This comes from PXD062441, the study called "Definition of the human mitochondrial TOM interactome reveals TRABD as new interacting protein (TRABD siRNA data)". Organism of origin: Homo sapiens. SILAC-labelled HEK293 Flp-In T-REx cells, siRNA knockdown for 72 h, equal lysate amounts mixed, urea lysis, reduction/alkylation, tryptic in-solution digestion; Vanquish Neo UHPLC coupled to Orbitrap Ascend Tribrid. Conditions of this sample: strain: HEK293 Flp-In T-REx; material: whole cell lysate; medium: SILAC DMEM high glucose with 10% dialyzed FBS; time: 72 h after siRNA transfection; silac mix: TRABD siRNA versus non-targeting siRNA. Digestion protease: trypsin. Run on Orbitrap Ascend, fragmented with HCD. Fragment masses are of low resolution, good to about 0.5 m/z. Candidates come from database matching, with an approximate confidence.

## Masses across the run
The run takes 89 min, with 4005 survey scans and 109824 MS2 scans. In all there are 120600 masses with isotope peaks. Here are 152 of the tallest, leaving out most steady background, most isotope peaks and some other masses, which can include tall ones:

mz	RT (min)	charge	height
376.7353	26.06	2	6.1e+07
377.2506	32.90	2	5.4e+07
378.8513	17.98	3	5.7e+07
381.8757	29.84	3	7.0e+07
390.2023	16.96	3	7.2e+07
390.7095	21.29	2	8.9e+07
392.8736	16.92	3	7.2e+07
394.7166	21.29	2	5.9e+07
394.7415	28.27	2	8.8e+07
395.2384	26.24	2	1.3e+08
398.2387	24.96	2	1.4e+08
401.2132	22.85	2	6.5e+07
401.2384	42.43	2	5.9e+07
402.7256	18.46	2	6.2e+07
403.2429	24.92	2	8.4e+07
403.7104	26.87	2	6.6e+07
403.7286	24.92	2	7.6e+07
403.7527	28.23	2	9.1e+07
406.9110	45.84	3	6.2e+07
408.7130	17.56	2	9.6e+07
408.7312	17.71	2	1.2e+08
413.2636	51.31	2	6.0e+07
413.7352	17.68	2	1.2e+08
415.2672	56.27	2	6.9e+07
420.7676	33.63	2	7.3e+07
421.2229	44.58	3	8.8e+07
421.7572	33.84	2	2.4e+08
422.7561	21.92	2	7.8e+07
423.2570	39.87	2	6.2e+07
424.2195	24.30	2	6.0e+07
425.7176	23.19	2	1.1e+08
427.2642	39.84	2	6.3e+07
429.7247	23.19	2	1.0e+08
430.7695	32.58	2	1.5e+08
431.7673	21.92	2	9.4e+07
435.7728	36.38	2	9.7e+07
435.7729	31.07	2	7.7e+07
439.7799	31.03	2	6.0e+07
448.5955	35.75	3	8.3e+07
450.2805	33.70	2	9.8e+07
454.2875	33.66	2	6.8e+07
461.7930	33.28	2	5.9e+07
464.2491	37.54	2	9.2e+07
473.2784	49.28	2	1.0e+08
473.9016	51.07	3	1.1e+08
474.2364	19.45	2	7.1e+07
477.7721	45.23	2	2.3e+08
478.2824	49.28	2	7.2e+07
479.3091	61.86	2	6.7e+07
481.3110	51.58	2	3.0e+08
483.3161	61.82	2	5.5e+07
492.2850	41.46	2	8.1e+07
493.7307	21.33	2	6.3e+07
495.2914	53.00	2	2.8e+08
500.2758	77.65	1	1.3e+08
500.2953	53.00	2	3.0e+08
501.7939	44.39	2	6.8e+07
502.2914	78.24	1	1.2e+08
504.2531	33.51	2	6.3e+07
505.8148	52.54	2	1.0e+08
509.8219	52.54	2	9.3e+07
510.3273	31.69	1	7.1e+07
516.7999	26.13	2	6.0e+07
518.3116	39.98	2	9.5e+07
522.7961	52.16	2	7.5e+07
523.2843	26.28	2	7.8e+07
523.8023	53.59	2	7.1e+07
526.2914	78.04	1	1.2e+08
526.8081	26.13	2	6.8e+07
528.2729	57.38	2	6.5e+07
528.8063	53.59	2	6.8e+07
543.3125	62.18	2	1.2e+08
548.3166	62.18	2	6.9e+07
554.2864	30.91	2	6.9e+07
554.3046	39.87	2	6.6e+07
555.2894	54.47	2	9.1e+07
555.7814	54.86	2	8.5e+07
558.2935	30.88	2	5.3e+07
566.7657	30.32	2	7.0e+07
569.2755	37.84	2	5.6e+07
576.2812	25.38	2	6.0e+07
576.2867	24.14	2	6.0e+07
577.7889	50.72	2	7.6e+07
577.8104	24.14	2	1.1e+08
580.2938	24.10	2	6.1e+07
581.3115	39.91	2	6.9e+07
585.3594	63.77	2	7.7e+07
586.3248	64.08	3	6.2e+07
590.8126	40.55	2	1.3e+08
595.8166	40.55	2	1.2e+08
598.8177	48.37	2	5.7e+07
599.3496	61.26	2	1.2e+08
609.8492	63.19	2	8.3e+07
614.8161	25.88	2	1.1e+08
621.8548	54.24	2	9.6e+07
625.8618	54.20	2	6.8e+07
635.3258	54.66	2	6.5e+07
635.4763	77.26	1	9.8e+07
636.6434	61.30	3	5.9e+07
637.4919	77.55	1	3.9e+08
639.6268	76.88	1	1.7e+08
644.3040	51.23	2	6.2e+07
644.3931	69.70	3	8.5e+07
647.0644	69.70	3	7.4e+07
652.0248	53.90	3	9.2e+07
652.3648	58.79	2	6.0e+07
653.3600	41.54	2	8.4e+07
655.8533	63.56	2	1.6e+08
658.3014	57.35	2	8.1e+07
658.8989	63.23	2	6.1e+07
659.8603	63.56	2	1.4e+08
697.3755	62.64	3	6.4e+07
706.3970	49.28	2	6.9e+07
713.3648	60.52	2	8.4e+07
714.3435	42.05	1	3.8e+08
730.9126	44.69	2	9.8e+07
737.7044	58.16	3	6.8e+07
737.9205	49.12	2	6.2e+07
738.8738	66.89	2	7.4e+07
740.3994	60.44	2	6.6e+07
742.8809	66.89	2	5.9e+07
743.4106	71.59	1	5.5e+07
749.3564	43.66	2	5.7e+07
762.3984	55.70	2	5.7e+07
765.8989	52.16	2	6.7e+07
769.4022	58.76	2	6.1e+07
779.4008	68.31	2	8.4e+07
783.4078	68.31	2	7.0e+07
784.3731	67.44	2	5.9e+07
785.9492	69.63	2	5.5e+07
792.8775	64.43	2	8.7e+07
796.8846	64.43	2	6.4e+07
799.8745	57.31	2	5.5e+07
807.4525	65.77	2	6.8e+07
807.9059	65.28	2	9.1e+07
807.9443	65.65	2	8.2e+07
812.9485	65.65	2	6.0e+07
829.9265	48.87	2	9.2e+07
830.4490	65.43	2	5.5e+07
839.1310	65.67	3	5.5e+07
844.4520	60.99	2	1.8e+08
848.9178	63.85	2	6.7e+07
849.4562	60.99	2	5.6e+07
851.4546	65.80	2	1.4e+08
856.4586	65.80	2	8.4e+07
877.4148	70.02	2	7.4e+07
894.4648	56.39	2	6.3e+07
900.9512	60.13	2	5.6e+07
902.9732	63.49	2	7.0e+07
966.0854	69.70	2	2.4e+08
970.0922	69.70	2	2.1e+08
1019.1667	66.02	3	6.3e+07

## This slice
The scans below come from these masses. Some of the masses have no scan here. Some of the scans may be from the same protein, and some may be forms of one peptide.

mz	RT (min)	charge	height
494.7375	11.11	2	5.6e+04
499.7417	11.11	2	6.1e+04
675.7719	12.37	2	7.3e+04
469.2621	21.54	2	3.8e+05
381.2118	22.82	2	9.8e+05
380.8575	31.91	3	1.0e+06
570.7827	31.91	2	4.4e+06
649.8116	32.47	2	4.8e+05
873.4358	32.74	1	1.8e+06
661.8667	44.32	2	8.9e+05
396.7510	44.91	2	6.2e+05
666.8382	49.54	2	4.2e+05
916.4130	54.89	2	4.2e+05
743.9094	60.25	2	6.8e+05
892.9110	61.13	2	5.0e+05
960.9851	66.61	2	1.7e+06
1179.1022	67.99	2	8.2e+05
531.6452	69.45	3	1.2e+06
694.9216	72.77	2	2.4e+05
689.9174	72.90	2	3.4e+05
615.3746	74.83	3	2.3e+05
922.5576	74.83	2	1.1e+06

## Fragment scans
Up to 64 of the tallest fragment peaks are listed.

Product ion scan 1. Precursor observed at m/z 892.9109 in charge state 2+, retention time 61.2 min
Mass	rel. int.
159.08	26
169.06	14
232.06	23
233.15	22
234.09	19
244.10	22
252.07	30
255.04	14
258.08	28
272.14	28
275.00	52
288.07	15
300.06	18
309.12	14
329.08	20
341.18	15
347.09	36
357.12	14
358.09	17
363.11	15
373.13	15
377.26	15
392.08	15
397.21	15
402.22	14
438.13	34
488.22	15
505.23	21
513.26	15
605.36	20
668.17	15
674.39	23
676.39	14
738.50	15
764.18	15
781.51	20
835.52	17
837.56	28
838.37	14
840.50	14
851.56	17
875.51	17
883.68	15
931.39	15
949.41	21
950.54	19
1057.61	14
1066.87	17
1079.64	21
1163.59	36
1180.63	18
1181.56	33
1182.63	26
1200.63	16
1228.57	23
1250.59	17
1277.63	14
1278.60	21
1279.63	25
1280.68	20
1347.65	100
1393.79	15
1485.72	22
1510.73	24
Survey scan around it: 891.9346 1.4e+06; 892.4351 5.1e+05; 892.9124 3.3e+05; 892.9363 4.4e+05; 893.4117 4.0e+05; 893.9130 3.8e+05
Assignment: NC(+57.02)YPSPLNYYNFPK(+8.01)
Match confidence: high
Lower-ranked matches: -
From: Methionine aminopeptidase 1 (METAP1, P53582)
Assignments: y11+ (1347.65); b2+ (275.00); y9+ (1163.59); b3+ (438.13); y2+ (252.07); b2-NH3+ (258.08); y12+ (1510.73); y11++ (674.39); y10+ (1250.59); y4+ (513.26); y5+ (676.39)

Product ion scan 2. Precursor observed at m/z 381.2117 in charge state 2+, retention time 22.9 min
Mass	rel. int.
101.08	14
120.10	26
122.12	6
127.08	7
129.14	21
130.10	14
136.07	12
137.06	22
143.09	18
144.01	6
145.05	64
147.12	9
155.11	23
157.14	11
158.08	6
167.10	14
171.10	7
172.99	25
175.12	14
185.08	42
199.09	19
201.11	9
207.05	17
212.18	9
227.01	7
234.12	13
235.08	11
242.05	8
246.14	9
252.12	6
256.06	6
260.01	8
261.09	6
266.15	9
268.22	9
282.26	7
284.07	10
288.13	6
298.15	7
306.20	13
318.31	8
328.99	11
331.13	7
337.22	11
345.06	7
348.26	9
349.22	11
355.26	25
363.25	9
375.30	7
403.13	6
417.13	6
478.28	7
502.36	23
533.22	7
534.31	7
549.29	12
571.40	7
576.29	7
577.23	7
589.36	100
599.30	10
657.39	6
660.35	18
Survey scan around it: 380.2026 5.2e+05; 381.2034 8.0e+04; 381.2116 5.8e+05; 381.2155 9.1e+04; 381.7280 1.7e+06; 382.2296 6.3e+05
Assignment: TASFAVR(+10.01)
Match confidence: high
Lower-ranked matches: -
From: Sorting and assembly machinery component 50 homolog (SAMM50, Q9Y512)
Assignments: y5+ (589.36); a2+ (145.05); y1+ (185.08); imm(F) (120.10); b2+ (172.99); y3+ (355.26); y4+ (502.36); b2-H2O+ (155.11); y6+ (660.35); y1-H2O+ (167.10); y3-H2O+ (337.22); y2+ (284.07); y2-H2O+ (266.15); b3-H2O+ (242.05); b3+ (260.01); b6+ (577.23); y5-H2O+ (571.40); b5+ (478.28)

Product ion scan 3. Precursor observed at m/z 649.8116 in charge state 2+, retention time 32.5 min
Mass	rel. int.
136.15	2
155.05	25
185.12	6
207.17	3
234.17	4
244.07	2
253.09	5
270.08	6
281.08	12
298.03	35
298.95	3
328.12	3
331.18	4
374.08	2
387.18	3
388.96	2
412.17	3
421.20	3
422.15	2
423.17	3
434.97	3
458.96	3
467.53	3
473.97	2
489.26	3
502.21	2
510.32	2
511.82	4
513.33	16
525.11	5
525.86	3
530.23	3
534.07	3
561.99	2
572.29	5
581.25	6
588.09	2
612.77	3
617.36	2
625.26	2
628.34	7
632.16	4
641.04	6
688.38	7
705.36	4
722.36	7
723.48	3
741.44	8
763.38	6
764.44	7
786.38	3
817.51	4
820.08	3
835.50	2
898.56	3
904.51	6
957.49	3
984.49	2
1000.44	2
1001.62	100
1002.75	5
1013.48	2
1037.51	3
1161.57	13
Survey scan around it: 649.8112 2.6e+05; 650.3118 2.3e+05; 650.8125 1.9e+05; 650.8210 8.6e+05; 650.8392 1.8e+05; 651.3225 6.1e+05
Assignment: HC(+57.02)PYLDTINR(+10.01)
Match confidence: high
Lower-ranked matches: -
From: Ubiquitin carboxyl-terminal hydrolase 39 (USP39, Q53GS9)
Assignments: y8+ (1001.62); b2+ (298.03); y4+ (513.33); y9+ (1161.57); y2-H2O+ or b2-NH3+ (281.08); y6+ (741.44); y5+ (628.34); y7+ (904.51); a2+ (270.08); y1+ (185.12); y8+ isotope (1002.75); y3+ (412.17); a4+ (530.23); b6+ (786.38); b8+ (1000.44); imm(Y) (136.15); y8-NH3+ (984.49)

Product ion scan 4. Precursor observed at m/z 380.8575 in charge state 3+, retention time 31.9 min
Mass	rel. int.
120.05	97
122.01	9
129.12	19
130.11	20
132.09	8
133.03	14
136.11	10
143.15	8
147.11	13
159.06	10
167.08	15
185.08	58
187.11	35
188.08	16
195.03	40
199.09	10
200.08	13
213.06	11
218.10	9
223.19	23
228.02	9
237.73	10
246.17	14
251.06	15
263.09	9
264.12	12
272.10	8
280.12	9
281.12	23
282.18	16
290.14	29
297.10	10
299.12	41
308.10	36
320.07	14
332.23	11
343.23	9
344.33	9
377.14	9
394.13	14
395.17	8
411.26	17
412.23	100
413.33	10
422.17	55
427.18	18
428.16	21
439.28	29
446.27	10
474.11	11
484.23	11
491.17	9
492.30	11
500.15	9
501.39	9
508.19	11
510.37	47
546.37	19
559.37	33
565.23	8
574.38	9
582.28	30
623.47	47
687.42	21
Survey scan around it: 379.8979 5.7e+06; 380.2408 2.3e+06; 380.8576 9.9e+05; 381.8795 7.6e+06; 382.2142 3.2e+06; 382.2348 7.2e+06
Assignment: HGINC(+57.02)FINR(+10.01)
Match confidence: high
Lower-ranked matches: -
From: T-complex protein 1 subunit beta (CCT2, P78371)
Assignments: y3+ (412.23); imm(F) (120.05); y1+ (185.08); b4+ (422.17); y2+ (299.12); b2+ (195.03); b3+ (308.10); y4+ (559.37); b5+ (582.28); b3-H2O+ (290.14); y2-H2O+ (281.12); a2+ or y1-H2O+ (167.08); y3+ isotope (413.33); a3+ or y4++ (280.12)

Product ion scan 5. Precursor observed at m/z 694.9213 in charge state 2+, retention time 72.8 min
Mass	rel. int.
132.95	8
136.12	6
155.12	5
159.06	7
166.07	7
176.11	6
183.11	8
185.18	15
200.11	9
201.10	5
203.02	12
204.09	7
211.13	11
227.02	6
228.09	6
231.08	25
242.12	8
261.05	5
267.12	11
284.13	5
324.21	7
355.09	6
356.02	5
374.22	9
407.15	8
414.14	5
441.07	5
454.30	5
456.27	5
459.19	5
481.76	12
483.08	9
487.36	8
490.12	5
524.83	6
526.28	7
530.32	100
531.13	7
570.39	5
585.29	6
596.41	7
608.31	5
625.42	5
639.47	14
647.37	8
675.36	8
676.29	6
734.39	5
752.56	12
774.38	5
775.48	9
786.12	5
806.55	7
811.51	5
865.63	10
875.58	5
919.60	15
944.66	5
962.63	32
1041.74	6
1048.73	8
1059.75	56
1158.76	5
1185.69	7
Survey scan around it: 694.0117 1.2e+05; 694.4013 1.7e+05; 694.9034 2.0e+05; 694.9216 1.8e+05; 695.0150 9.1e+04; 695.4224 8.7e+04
Assignment: TEVPPLLLILDR(+10.01)
Match confidence: high
Lower-ranked matches: -
From: Vacuolar protein sorting-associated protein 45 (VPS45, Q9NRW7)
Assignments: y9++ (530.32); y9+ (1059.75); y8+ (962.63); b2+ (231.08); y1+ (185.18); y5+ (639.47); y8++ (481.76); y6+ (752.56); a2+ (203.02); y7+ (865.63); y4+ (526.28); y9-H2O+ (1041.74); y10+ (1158.76); y8-H2O+ (944.66)

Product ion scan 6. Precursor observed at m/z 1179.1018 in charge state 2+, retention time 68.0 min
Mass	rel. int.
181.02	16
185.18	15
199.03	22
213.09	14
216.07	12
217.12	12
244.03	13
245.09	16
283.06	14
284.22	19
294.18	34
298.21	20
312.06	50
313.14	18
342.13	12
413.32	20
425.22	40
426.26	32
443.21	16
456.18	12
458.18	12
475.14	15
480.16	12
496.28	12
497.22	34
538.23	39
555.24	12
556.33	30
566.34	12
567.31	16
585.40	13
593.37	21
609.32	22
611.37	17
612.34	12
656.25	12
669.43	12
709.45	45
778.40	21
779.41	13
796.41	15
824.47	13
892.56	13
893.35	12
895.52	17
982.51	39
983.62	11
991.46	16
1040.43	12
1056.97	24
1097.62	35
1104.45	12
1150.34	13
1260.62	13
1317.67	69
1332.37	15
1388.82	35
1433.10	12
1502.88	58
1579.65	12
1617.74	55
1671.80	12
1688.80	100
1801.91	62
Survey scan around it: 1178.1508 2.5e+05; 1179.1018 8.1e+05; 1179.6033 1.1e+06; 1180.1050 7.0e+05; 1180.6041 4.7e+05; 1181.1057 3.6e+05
Assignment: MLPTIIADNAGYDSADLVAQLR(+10.01)
Match confidence: high
Lower-ranked matches: -
From: T-complex protein 1 subunit beta (CCT2, P78371)
Assignments: y16+ (1688.80); y12+ (1317.67); y17+ (1801.91); y14+ (1502.88); y15+ (1617.74); y6+ (709.45); b4-H2O+ (425.22); b5-H2O+ (538.23); y9+ (982.51); y13+ (1388.82); y10+ (1097.62); y4+ (497.22); b5+ (556.33); y20++ (1056.97); y2+ (298.21); y8+ (895.52); b4+ (443.21); b2+ (245.09); y1+ (185.18); y17-H2O++ (892.56); y11+ or b12+ (1260.62); y7+ (824.47); b10+ (1040.43); b6+ (669.43); b3+ (342.13); y16-NH3+ (1671.80); y9+ isotope (983.62)

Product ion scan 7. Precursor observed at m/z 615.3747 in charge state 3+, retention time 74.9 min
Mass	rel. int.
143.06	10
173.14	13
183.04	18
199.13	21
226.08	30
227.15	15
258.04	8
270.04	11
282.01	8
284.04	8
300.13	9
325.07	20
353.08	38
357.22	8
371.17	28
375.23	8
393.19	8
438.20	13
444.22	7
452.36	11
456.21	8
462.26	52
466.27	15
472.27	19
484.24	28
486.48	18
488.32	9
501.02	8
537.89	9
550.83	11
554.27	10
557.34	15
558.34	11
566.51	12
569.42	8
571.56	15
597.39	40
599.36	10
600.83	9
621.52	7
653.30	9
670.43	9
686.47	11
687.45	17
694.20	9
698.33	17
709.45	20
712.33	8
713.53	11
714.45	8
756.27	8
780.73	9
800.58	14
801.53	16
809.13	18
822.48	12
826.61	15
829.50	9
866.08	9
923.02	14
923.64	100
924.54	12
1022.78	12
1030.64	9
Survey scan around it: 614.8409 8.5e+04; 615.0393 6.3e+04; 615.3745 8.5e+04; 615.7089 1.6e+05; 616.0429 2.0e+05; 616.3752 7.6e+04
Assignment: EQLIIPQVPLFNILAK(+8.01)
Match confidence: high
Lower-ranked matches: -
From: Ubiquitin carboxyl-terminal hydrolase 39 (USP39, Q53GS9)
Assignments: y8+ (923.64); y8++ (462.26); b5+ (597.39); y2+ (226.08); b3+ (371.17); b4+ (484.24); y7+ (826.61); b10-H2O++ (557.34); b4-H2O+ (466.27); b10++ or y5+ (566.51); b7+ (822.48); y8+ isotope (924.54); y9+ (1022.78); y6+ (713.53); y4+ (452.36); b2+ (258.04); y6++ (357.22); b9-H2O++ (501.02); a5+ (569.42)

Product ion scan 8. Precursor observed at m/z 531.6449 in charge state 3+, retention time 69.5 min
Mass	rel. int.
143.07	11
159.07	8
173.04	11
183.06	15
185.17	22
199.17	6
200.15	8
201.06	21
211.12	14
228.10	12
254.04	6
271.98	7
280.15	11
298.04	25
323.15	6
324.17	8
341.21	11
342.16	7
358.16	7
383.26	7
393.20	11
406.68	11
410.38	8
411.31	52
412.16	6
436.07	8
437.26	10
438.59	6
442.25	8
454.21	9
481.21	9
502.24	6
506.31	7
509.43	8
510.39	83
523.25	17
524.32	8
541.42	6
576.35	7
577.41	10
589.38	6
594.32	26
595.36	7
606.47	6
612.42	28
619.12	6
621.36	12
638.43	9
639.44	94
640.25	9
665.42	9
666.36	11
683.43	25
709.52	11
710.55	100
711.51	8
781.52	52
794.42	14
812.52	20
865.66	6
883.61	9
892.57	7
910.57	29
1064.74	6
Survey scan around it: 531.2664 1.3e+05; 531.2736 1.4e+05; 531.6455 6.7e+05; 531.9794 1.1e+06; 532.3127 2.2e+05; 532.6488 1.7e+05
Assignment: QVLLSAAEAAEVILR(+10.01)
Match confidence: high
Lower-ranked matches: -
From: T-complex protein 1 subunit beta (CCT2, P78371)
Assignments: y6+ (710.55); y5+ (639.44); y4+ (510.39); y7+ (781.52); y3+ (411.31); y8+ (910.57); b6+ (612.42); b6-H2O+ (594.32); b7+ or y13++ (683.43); y1+ (185.17); b8+ (812.52); b2-NH3+ (211.12); b2+ (228.10); y5-H2O+ (621.36); b8++ (406.68); b3+ (341.21); y2-H2O+ (280.15); b4-NH3+ (437.26); b9+ (883.61); y5+ isotope (640.25); b4+ (454.21); b7-H2O+ (665.42); y6+ isotope (711.51); a2+ (200.15); b3-NH3+ (324.17); b9++ (442.25); y8-H2O+ (892.57); b5+ (541.42); b3-H2O+ (323.15); y3+ isotope (412.16)

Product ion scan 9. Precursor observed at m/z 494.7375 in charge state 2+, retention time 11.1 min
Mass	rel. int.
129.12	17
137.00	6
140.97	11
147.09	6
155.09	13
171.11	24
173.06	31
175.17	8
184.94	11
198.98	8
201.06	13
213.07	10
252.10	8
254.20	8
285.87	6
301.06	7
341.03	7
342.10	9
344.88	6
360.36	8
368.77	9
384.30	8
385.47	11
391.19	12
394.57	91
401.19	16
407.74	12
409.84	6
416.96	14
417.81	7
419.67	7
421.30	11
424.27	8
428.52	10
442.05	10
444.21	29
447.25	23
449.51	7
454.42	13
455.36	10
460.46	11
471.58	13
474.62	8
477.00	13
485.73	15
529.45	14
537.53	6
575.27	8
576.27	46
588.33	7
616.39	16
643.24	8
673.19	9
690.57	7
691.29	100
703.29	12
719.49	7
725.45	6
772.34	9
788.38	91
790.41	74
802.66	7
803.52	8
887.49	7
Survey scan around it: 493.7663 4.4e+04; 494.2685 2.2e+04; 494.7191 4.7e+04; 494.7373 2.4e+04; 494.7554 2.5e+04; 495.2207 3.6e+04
Assignment: TPSSSQPER
Match confidence: high
Lower-ranked matches: -
From: U4/U6 small nuclear ribonucleoprotein Prp3 (PRPF3, O43395)
Assignments: y7+ (790.41); y8++ (444.21); a2+ (171.11); y3+ (401.19); y5+ (616.39); parent-H2O++ (485.73); y4+ (529.45); y6+ (703.29); b5+ (460.46); y7-H2O+ (772.34); y1+ (175.17); y3-NH3+ (384.30); b2+ (198.98); y8+ (887.49); b6+ (588.33)

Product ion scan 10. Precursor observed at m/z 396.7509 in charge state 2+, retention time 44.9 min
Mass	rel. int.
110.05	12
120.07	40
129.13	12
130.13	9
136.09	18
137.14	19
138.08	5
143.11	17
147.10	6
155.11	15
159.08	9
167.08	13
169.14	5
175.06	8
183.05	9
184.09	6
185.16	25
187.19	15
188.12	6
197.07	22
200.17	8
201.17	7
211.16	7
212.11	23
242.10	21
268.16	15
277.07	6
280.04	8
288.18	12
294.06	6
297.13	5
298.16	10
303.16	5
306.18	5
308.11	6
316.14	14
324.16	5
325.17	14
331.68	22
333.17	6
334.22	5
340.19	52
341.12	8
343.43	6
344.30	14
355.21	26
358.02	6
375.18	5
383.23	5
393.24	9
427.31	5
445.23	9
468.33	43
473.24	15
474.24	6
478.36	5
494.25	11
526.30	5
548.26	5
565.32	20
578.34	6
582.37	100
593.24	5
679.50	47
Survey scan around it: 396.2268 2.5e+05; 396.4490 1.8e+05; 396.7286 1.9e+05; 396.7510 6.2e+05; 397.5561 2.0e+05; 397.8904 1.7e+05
Assignment: LPNLLGR(+10.01)
Match confidence: high
Lower-ranked matches: -
From: Sorting and assembly machinery component 50 homolog (SAMM50, Q9Y512)
Assignments: y5+ (582.37); y6++ (340.19); y6+ (679.50); y4+ (468.33); y3+ (355.21); y1+ (185.16); y2+ (242.10); y5-NH3+ (565.32); b3+ (325.17); y1-H2O+ (167.08); b2+ (211.16); b3-NH3+ (308.11); a3+ (297.13)

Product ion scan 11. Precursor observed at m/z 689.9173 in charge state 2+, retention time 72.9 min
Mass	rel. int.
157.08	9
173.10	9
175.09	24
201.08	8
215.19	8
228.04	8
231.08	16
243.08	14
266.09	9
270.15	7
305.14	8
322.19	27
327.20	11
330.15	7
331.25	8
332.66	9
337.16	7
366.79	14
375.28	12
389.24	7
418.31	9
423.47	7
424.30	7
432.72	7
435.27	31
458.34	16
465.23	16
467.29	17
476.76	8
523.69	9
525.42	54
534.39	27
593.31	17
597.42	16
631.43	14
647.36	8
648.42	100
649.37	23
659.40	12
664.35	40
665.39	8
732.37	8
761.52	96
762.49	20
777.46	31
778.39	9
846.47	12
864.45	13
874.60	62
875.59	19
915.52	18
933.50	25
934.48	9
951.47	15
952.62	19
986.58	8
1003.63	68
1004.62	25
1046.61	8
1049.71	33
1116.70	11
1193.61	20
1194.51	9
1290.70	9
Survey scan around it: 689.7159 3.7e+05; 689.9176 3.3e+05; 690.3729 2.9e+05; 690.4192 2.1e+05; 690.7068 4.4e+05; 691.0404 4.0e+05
Relative to scan 5, this peptide measures about 10.01 Da lighter. The peaks in common include scan 5's b2+. Shifted by that mass, divided by the ion's charge: scan 5's y1+ to 175.09, y8+ to 952.62, y8++ to 476.76, y9+ to 1049.71, y9++ to 525.42.
Assignment: TEVPPLLLILDR
Match confidence: fairly high
Lower-ranked matches: -
From: Vacuolar protein sorting-associated protein 45 (VPS45, Q9NRW7)
Assignments: y9++ (525.42); y9+ (1049.71); y1+ (175.09); y8+ (952.62); b2+ (231.08); y1-H2O+ (157.08); b7-H2O+ (732.37); y8++ (476.76); b3+ (330.15)

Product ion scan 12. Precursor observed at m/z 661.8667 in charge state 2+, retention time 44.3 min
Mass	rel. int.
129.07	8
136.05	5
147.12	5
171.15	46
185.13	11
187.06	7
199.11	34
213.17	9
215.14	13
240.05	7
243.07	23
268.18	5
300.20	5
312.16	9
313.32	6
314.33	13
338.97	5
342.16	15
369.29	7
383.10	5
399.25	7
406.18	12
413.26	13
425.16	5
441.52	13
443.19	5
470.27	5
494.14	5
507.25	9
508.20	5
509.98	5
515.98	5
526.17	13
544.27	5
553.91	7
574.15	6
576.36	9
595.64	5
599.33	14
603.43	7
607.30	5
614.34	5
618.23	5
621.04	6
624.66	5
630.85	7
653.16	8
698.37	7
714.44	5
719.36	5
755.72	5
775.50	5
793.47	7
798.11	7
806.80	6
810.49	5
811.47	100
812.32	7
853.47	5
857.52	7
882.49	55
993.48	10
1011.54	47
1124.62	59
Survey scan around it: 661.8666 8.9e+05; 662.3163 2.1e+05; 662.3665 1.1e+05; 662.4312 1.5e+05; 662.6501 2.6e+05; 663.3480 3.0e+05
Assignment: VVLEAPDETTLK(+8.01)
Match confidence: high
Lower-ranked matches: -
From: Putative peptidyl-tRNA hydrolase PTRHD1 (PTRHD1, Q6GMV3)
Assignments: y7+ (811.47); y10+ (1124.62); y8+ (882.49); y9+ (1011.54); a2+ (171.15); b2+ (199.11); y5+ (599.33); a4+ (413.26); y7++ (406.18); y9-H2O+ (993.48); b3+ (312.16); y7-H2O+ (793.47); y7+ isotope (812.32); y3+ (369.29); b8+ (853.47); y2+ (268.18); y6+ (714.44); y4+ (470.27)

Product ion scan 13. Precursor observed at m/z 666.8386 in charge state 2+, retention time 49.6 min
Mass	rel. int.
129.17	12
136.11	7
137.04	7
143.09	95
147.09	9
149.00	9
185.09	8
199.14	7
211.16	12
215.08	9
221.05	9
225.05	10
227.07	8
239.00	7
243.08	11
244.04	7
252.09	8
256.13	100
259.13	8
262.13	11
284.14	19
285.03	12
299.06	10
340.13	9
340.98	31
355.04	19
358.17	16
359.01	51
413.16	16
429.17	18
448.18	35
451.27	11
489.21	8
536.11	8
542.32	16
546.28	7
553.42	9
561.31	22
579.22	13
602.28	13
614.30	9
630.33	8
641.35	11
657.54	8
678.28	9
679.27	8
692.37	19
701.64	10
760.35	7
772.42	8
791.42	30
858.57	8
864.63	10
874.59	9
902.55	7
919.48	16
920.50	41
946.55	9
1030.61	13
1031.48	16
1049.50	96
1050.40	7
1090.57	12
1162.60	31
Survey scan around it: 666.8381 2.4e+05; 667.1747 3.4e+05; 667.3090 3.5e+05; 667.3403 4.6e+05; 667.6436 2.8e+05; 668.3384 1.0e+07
Assignment: (+57.02)-LIEEVMIGEDK
Match confidence: fairly high
Lower-ranked matches: -
From: T-complex protein 1 subunit beta (CCT2, P78371)
Assignments: a2+ (256.13); y9+ (1049.50); a1+ (143.09); y8+ (920.50); y4+ (448.18); y10+ (1162.60); y7+ (791.42); y5+ (561.31); b2+ (284.14); y6+ (692.37); b3+ (413.16); y9-H2O+ (1031.48); b4+ (542.32); y1-H2O+ (129.17); y2+ (262.13); b5+ (641.35); y1+ (147.09); b6+ (772.42); y8-H2O+ (902.55); y9+ isotope (1050.40)

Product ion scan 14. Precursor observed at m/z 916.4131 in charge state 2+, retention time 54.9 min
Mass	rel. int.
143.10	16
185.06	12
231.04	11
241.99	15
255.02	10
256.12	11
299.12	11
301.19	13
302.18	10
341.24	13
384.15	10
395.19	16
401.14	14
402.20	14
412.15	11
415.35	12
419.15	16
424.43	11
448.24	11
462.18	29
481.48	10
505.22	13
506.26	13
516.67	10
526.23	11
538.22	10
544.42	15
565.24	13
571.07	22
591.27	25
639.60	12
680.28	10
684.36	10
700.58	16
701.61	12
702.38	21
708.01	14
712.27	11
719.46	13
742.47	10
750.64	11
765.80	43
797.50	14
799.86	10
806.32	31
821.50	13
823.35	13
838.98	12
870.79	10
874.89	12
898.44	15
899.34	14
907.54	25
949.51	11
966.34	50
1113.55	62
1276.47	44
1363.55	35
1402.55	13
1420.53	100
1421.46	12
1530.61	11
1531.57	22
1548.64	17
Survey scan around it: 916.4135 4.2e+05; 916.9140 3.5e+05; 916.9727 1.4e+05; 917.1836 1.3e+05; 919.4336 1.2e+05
Assignment: LGIQGSYFC(+57.02)SQEC(+57.02)FK(+8.01)
Match confidence: high
Lower-ranked matches: -
From: Methionine aminopeptidase 1 (METAP1, P53582)
Assignments: y11+ (1420.53); y8+ or b10+ (1113.55); y7+ (966.34); y9+ (1276.47); y12-H2O++ (765.80); y10+ (1363.55); y6+ (806.32); y3+ (462.18); y4+ (591.27); parent-H2O++ (907.54); y12-NH3+ (1531.57); y12+ (1548.64); b4-NH3+ (395.19); a2+ (143.10); b7+ or y5+ (719.46); y11-H2O+ (1402.55); y11+ isotope (1421.46); a3+ (256.12); b4+ (412.15); b13+ (1530.61); a4+ (384.15); b6-H2O+ (538.22); y2+ (302.18)

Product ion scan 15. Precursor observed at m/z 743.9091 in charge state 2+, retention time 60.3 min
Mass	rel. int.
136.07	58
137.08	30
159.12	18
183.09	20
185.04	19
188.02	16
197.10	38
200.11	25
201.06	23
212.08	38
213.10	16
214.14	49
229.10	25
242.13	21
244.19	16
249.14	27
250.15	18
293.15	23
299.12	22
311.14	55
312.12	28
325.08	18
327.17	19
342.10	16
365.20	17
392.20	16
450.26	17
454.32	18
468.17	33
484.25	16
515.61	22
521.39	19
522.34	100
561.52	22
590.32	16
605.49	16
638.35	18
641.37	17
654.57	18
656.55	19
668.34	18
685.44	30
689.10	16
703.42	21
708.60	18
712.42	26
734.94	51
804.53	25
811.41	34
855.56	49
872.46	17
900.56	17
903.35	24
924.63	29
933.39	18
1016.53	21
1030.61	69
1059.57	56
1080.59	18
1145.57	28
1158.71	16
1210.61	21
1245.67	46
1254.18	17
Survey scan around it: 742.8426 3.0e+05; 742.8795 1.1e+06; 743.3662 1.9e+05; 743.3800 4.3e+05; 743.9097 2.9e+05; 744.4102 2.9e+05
Assignment: QISVGFIGYPNVGK(+8.01)
Match confidence: high
Lower-ranked matches: -
From: Nucleolar GTP-binding protein 2 (GNL2, Q13823)
Assignments: y5+ (522.34); imm(Y) (136.07); y10+ (1059.57); y3+ (311.14); parent-H2O++ (734.94); a2+ (214.14); y8+ (855.56); y12+ (1245.67); y2+ (212.08); b5-NH3+ (468.17); y6+ (685.44); y3-H2O+ (293.15); b2+ (242.13); y6-NH3+ (668.34); y11+ (1158.71)

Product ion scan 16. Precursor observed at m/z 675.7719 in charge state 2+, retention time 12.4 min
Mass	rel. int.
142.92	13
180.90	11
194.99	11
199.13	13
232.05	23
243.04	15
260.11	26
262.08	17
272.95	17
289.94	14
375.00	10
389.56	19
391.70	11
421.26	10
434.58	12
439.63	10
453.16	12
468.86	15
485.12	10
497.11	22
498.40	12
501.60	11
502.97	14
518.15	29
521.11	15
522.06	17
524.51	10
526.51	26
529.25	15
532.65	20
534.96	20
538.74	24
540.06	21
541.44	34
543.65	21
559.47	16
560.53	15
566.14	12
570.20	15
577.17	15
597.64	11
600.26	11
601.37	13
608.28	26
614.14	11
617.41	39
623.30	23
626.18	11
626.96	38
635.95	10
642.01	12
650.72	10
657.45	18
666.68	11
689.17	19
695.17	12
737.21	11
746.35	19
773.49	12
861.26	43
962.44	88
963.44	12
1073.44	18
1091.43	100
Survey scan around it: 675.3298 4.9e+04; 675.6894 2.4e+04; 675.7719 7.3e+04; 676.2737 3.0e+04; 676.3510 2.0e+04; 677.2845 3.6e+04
Assignment: VC(+57.02)ETDGC(+57.02)SSEAK(+8.01)
Match confidence: high
Lower-ranked matches: -
From: Methionine aminopeptidase 1 (METAP1, P53582)
Assignments: y10+ (1091.43); y9+ (962.44); y8+ (861.26); y11-H2O++ (617.41); b2+ (260.11); a2+ (232.05); y7+ (746.35); y6+ (689.17); y10-H2O+ (1073.44); y5+ (529.25); a5+ (577.17); y9+ isotope (963.44); parent-H2O++ (666.68)

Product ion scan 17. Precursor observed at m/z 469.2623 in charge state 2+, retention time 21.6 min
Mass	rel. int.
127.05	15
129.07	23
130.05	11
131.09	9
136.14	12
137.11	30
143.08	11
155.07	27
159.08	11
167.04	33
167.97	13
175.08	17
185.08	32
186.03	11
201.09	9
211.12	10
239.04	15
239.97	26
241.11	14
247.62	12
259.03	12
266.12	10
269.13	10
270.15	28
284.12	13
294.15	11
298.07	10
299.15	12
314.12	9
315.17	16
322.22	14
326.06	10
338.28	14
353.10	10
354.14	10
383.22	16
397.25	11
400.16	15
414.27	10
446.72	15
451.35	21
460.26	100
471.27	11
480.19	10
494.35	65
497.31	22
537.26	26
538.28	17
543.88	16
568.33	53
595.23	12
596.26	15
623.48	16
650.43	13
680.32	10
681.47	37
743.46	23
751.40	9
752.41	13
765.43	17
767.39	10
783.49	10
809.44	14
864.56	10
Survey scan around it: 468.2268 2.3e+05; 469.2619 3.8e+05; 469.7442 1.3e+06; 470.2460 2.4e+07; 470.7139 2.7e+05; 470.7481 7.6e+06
Assignment: QQIANLDK(+8.01)
Match confidence: high
Lower-ranked matches: -
From: Ubiquitin carboxyl-terminal hydrolase 39 (USP39, Q53GS9)
Assignments: parent-H2O++ (460.26); y5+ (568.33); y6+ (681.47); y1-H2O+ (137.11); y2+ (270.15); y1+ (155.07); b5-H2O+ (537.26); y4+ (497.31); b7-H2O+ (765.43); y3+ (383.22); b2-H2O+ (239.04); y7+ (809.44); b3-NH3+ (353.10); b7+ (783.49)

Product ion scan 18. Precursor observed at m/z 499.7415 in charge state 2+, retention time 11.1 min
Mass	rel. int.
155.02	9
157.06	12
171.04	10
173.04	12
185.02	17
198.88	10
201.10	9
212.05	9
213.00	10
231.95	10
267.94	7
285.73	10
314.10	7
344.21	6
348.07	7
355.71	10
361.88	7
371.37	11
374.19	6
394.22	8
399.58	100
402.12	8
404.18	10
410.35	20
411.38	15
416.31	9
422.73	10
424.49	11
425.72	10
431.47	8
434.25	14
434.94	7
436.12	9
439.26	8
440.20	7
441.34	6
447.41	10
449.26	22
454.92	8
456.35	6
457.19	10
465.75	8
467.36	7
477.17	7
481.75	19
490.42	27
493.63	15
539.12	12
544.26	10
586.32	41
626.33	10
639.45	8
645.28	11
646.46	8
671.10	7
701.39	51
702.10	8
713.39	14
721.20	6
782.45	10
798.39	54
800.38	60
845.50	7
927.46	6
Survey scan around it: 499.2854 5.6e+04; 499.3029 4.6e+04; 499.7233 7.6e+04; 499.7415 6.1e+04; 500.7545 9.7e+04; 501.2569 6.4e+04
Compared with scan 9, this peptide measures about 10.01 Da heavier. Shared peaks include that scan's b2+. Shifted by that mass: that scan's y1+ to 185.02, y4+ to 539.12, y5+ to 626.33, y6+ to 713.39, y7+ to 800.38.
Assignment: TPSSSQPER(+10.01)
Match confidence: high
Lower-ranked matches: -
From: U4/U6 small nuclear ribonucleoprotein Prp3 (PRPF3, O43395)
Assignments: y7+ (800.38); y8++ (449.26); y1+ (185.02); y6+ (713.39); y4+ (539.12); y5+ (626.33); y7-H2O+ (782.45); a2+ (171.04); b2+ (198.88); y3-NH3+ (394.22); y2+ (314.10); b3-H2O+ (267.94)

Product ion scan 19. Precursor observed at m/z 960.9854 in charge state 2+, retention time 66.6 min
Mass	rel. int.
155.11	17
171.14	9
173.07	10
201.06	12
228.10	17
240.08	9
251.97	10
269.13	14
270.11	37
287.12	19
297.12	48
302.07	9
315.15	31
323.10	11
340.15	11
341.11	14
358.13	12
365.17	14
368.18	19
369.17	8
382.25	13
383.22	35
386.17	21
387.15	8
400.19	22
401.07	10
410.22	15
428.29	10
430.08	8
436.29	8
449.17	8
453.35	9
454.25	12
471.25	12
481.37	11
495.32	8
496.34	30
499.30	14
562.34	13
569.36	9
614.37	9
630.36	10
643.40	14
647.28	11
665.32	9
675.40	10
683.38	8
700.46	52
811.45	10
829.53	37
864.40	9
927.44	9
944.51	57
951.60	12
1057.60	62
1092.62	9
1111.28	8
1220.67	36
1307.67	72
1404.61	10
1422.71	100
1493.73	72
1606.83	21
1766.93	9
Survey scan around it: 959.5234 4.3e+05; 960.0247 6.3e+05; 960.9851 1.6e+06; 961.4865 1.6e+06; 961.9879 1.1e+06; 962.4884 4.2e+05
Assignment: LGGSLADSYLDEGFLLDK(+8.01)
Match confidence: high
Lower-ranked matches: -
From: T-complex protein 1 subunit beta (CCT2, P78371)
Assignments: y12+ (1422.71); y11+ (1307.67); y13+ (1493.73); y9+ (1057.60); y8+ (944.51); y6+ (700.46); b4-H2O+ (297.12); y7+ (829.53); y2+ (270.11); y10+ (1220.67); y3+ (383.22); b4+ (315.15); y4+ (496.34); a5+ (400.19); y14+ (1606.83); a4+ (287.12); b3+ (228.10); y1+ (155.11); b5-H2O+ (410.22); y5+ (643.40); b6+ (499.30); y3-H2O+ (365.17); a6+ (471.25); b6-H2O+ (481.37); b5+ (428.29); y12-H2O+ (1404.61); y7-H2O+ (811.45); y8-NH3+ (927.44); b2+ (171.14); b9+ (864.40); b17+ (1766.93); b11+ (1092.62); b7+ (614.37); b8-H2O+ or y6-NH3+ (683.38)

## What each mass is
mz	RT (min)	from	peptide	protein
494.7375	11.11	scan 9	TPSSSQPER	PRPF3
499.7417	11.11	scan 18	TPSSSQPER(+10.01)	PRPF3
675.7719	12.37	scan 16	VC(+57.02)ETDGC(+57.02)SSEAK(+8.01)	METAP1
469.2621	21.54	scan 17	QQIANLDK(+8.01)	USP39
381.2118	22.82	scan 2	TASFAVR(+10.01)	SAMM50
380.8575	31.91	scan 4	HGINC(+57.02)FINR(+10.01)	CCT2
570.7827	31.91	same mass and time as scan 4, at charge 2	HGINC(+57.02)FINR(+10.01)	CCT2
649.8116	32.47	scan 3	HC(+57.02)PYLDTINR(+10.01)	USP39
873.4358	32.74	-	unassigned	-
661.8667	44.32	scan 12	VVLEAPDETTLK(+8.01)	PTRHD1
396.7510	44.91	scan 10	LPNLLGR(+10.01)	SAMM50
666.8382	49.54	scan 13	(+57.02)-LIEEVMIGEDK	CCT2
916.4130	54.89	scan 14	LGIQGSYFC(+57.02)SQEC(+57.02)FK(+8.01)	METAP1
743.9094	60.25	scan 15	QISVGFIGYPNVGK(+8.01)	GNL2
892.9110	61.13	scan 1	NC(+57.02)YPSPLNYYNFPK(+8.01)	METAP1
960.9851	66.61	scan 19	LGGSLADSYLDEGFLLDK(+8.01)	CCT2
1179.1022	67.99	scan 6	MLPTIIADNAGYDSADLVAQLR(+10.01)	CCT2
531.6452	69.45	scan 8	QVLLSAAEAAEVILR(+10.01)	CCT2
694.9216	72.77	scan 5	TEVPPLLLILDR(+10.01)	VPS45
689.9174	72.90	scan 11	TEVPPLLLILDR	VPS45
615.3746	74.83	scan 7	EQLIIPQVPLFNILAK(+8.01)	USP39
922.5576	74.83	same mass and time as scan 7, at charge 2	EQLIIPQVPLFNILAK(+8.01)	USP39

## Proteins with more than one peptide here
- Scans 1, 14 and 16: 3 peptides of Methionine aminopeptidase 1 (METAP1, P53582). These scans cover residues 8-19, 28-42 and 178-191 of its 386 residues.
- Scans 2 and 10: 2 peptides of Sorting and assembly machinery component 50 homolog (SAMM50, Q9Y512). These scans cover residues 149-155 and 241-247 of its 469 residues.
- Scans 3, 7 and 17: 3 peptides of Ubiquitin carboxyl-terminal hydrolase 39 (USP39, Q53GS9). These scans cover residues 104-113, 200-207 and 406-421 of its 565 residues.
- Scans 4, 6, 8, 13 and 19: 5 peptides of T-complex protein 1 subunit beta (CCT2, P78371). These scans cover residues 205-222, 285-293, 348-358, 445-466 and 502-516 of its 535 residues.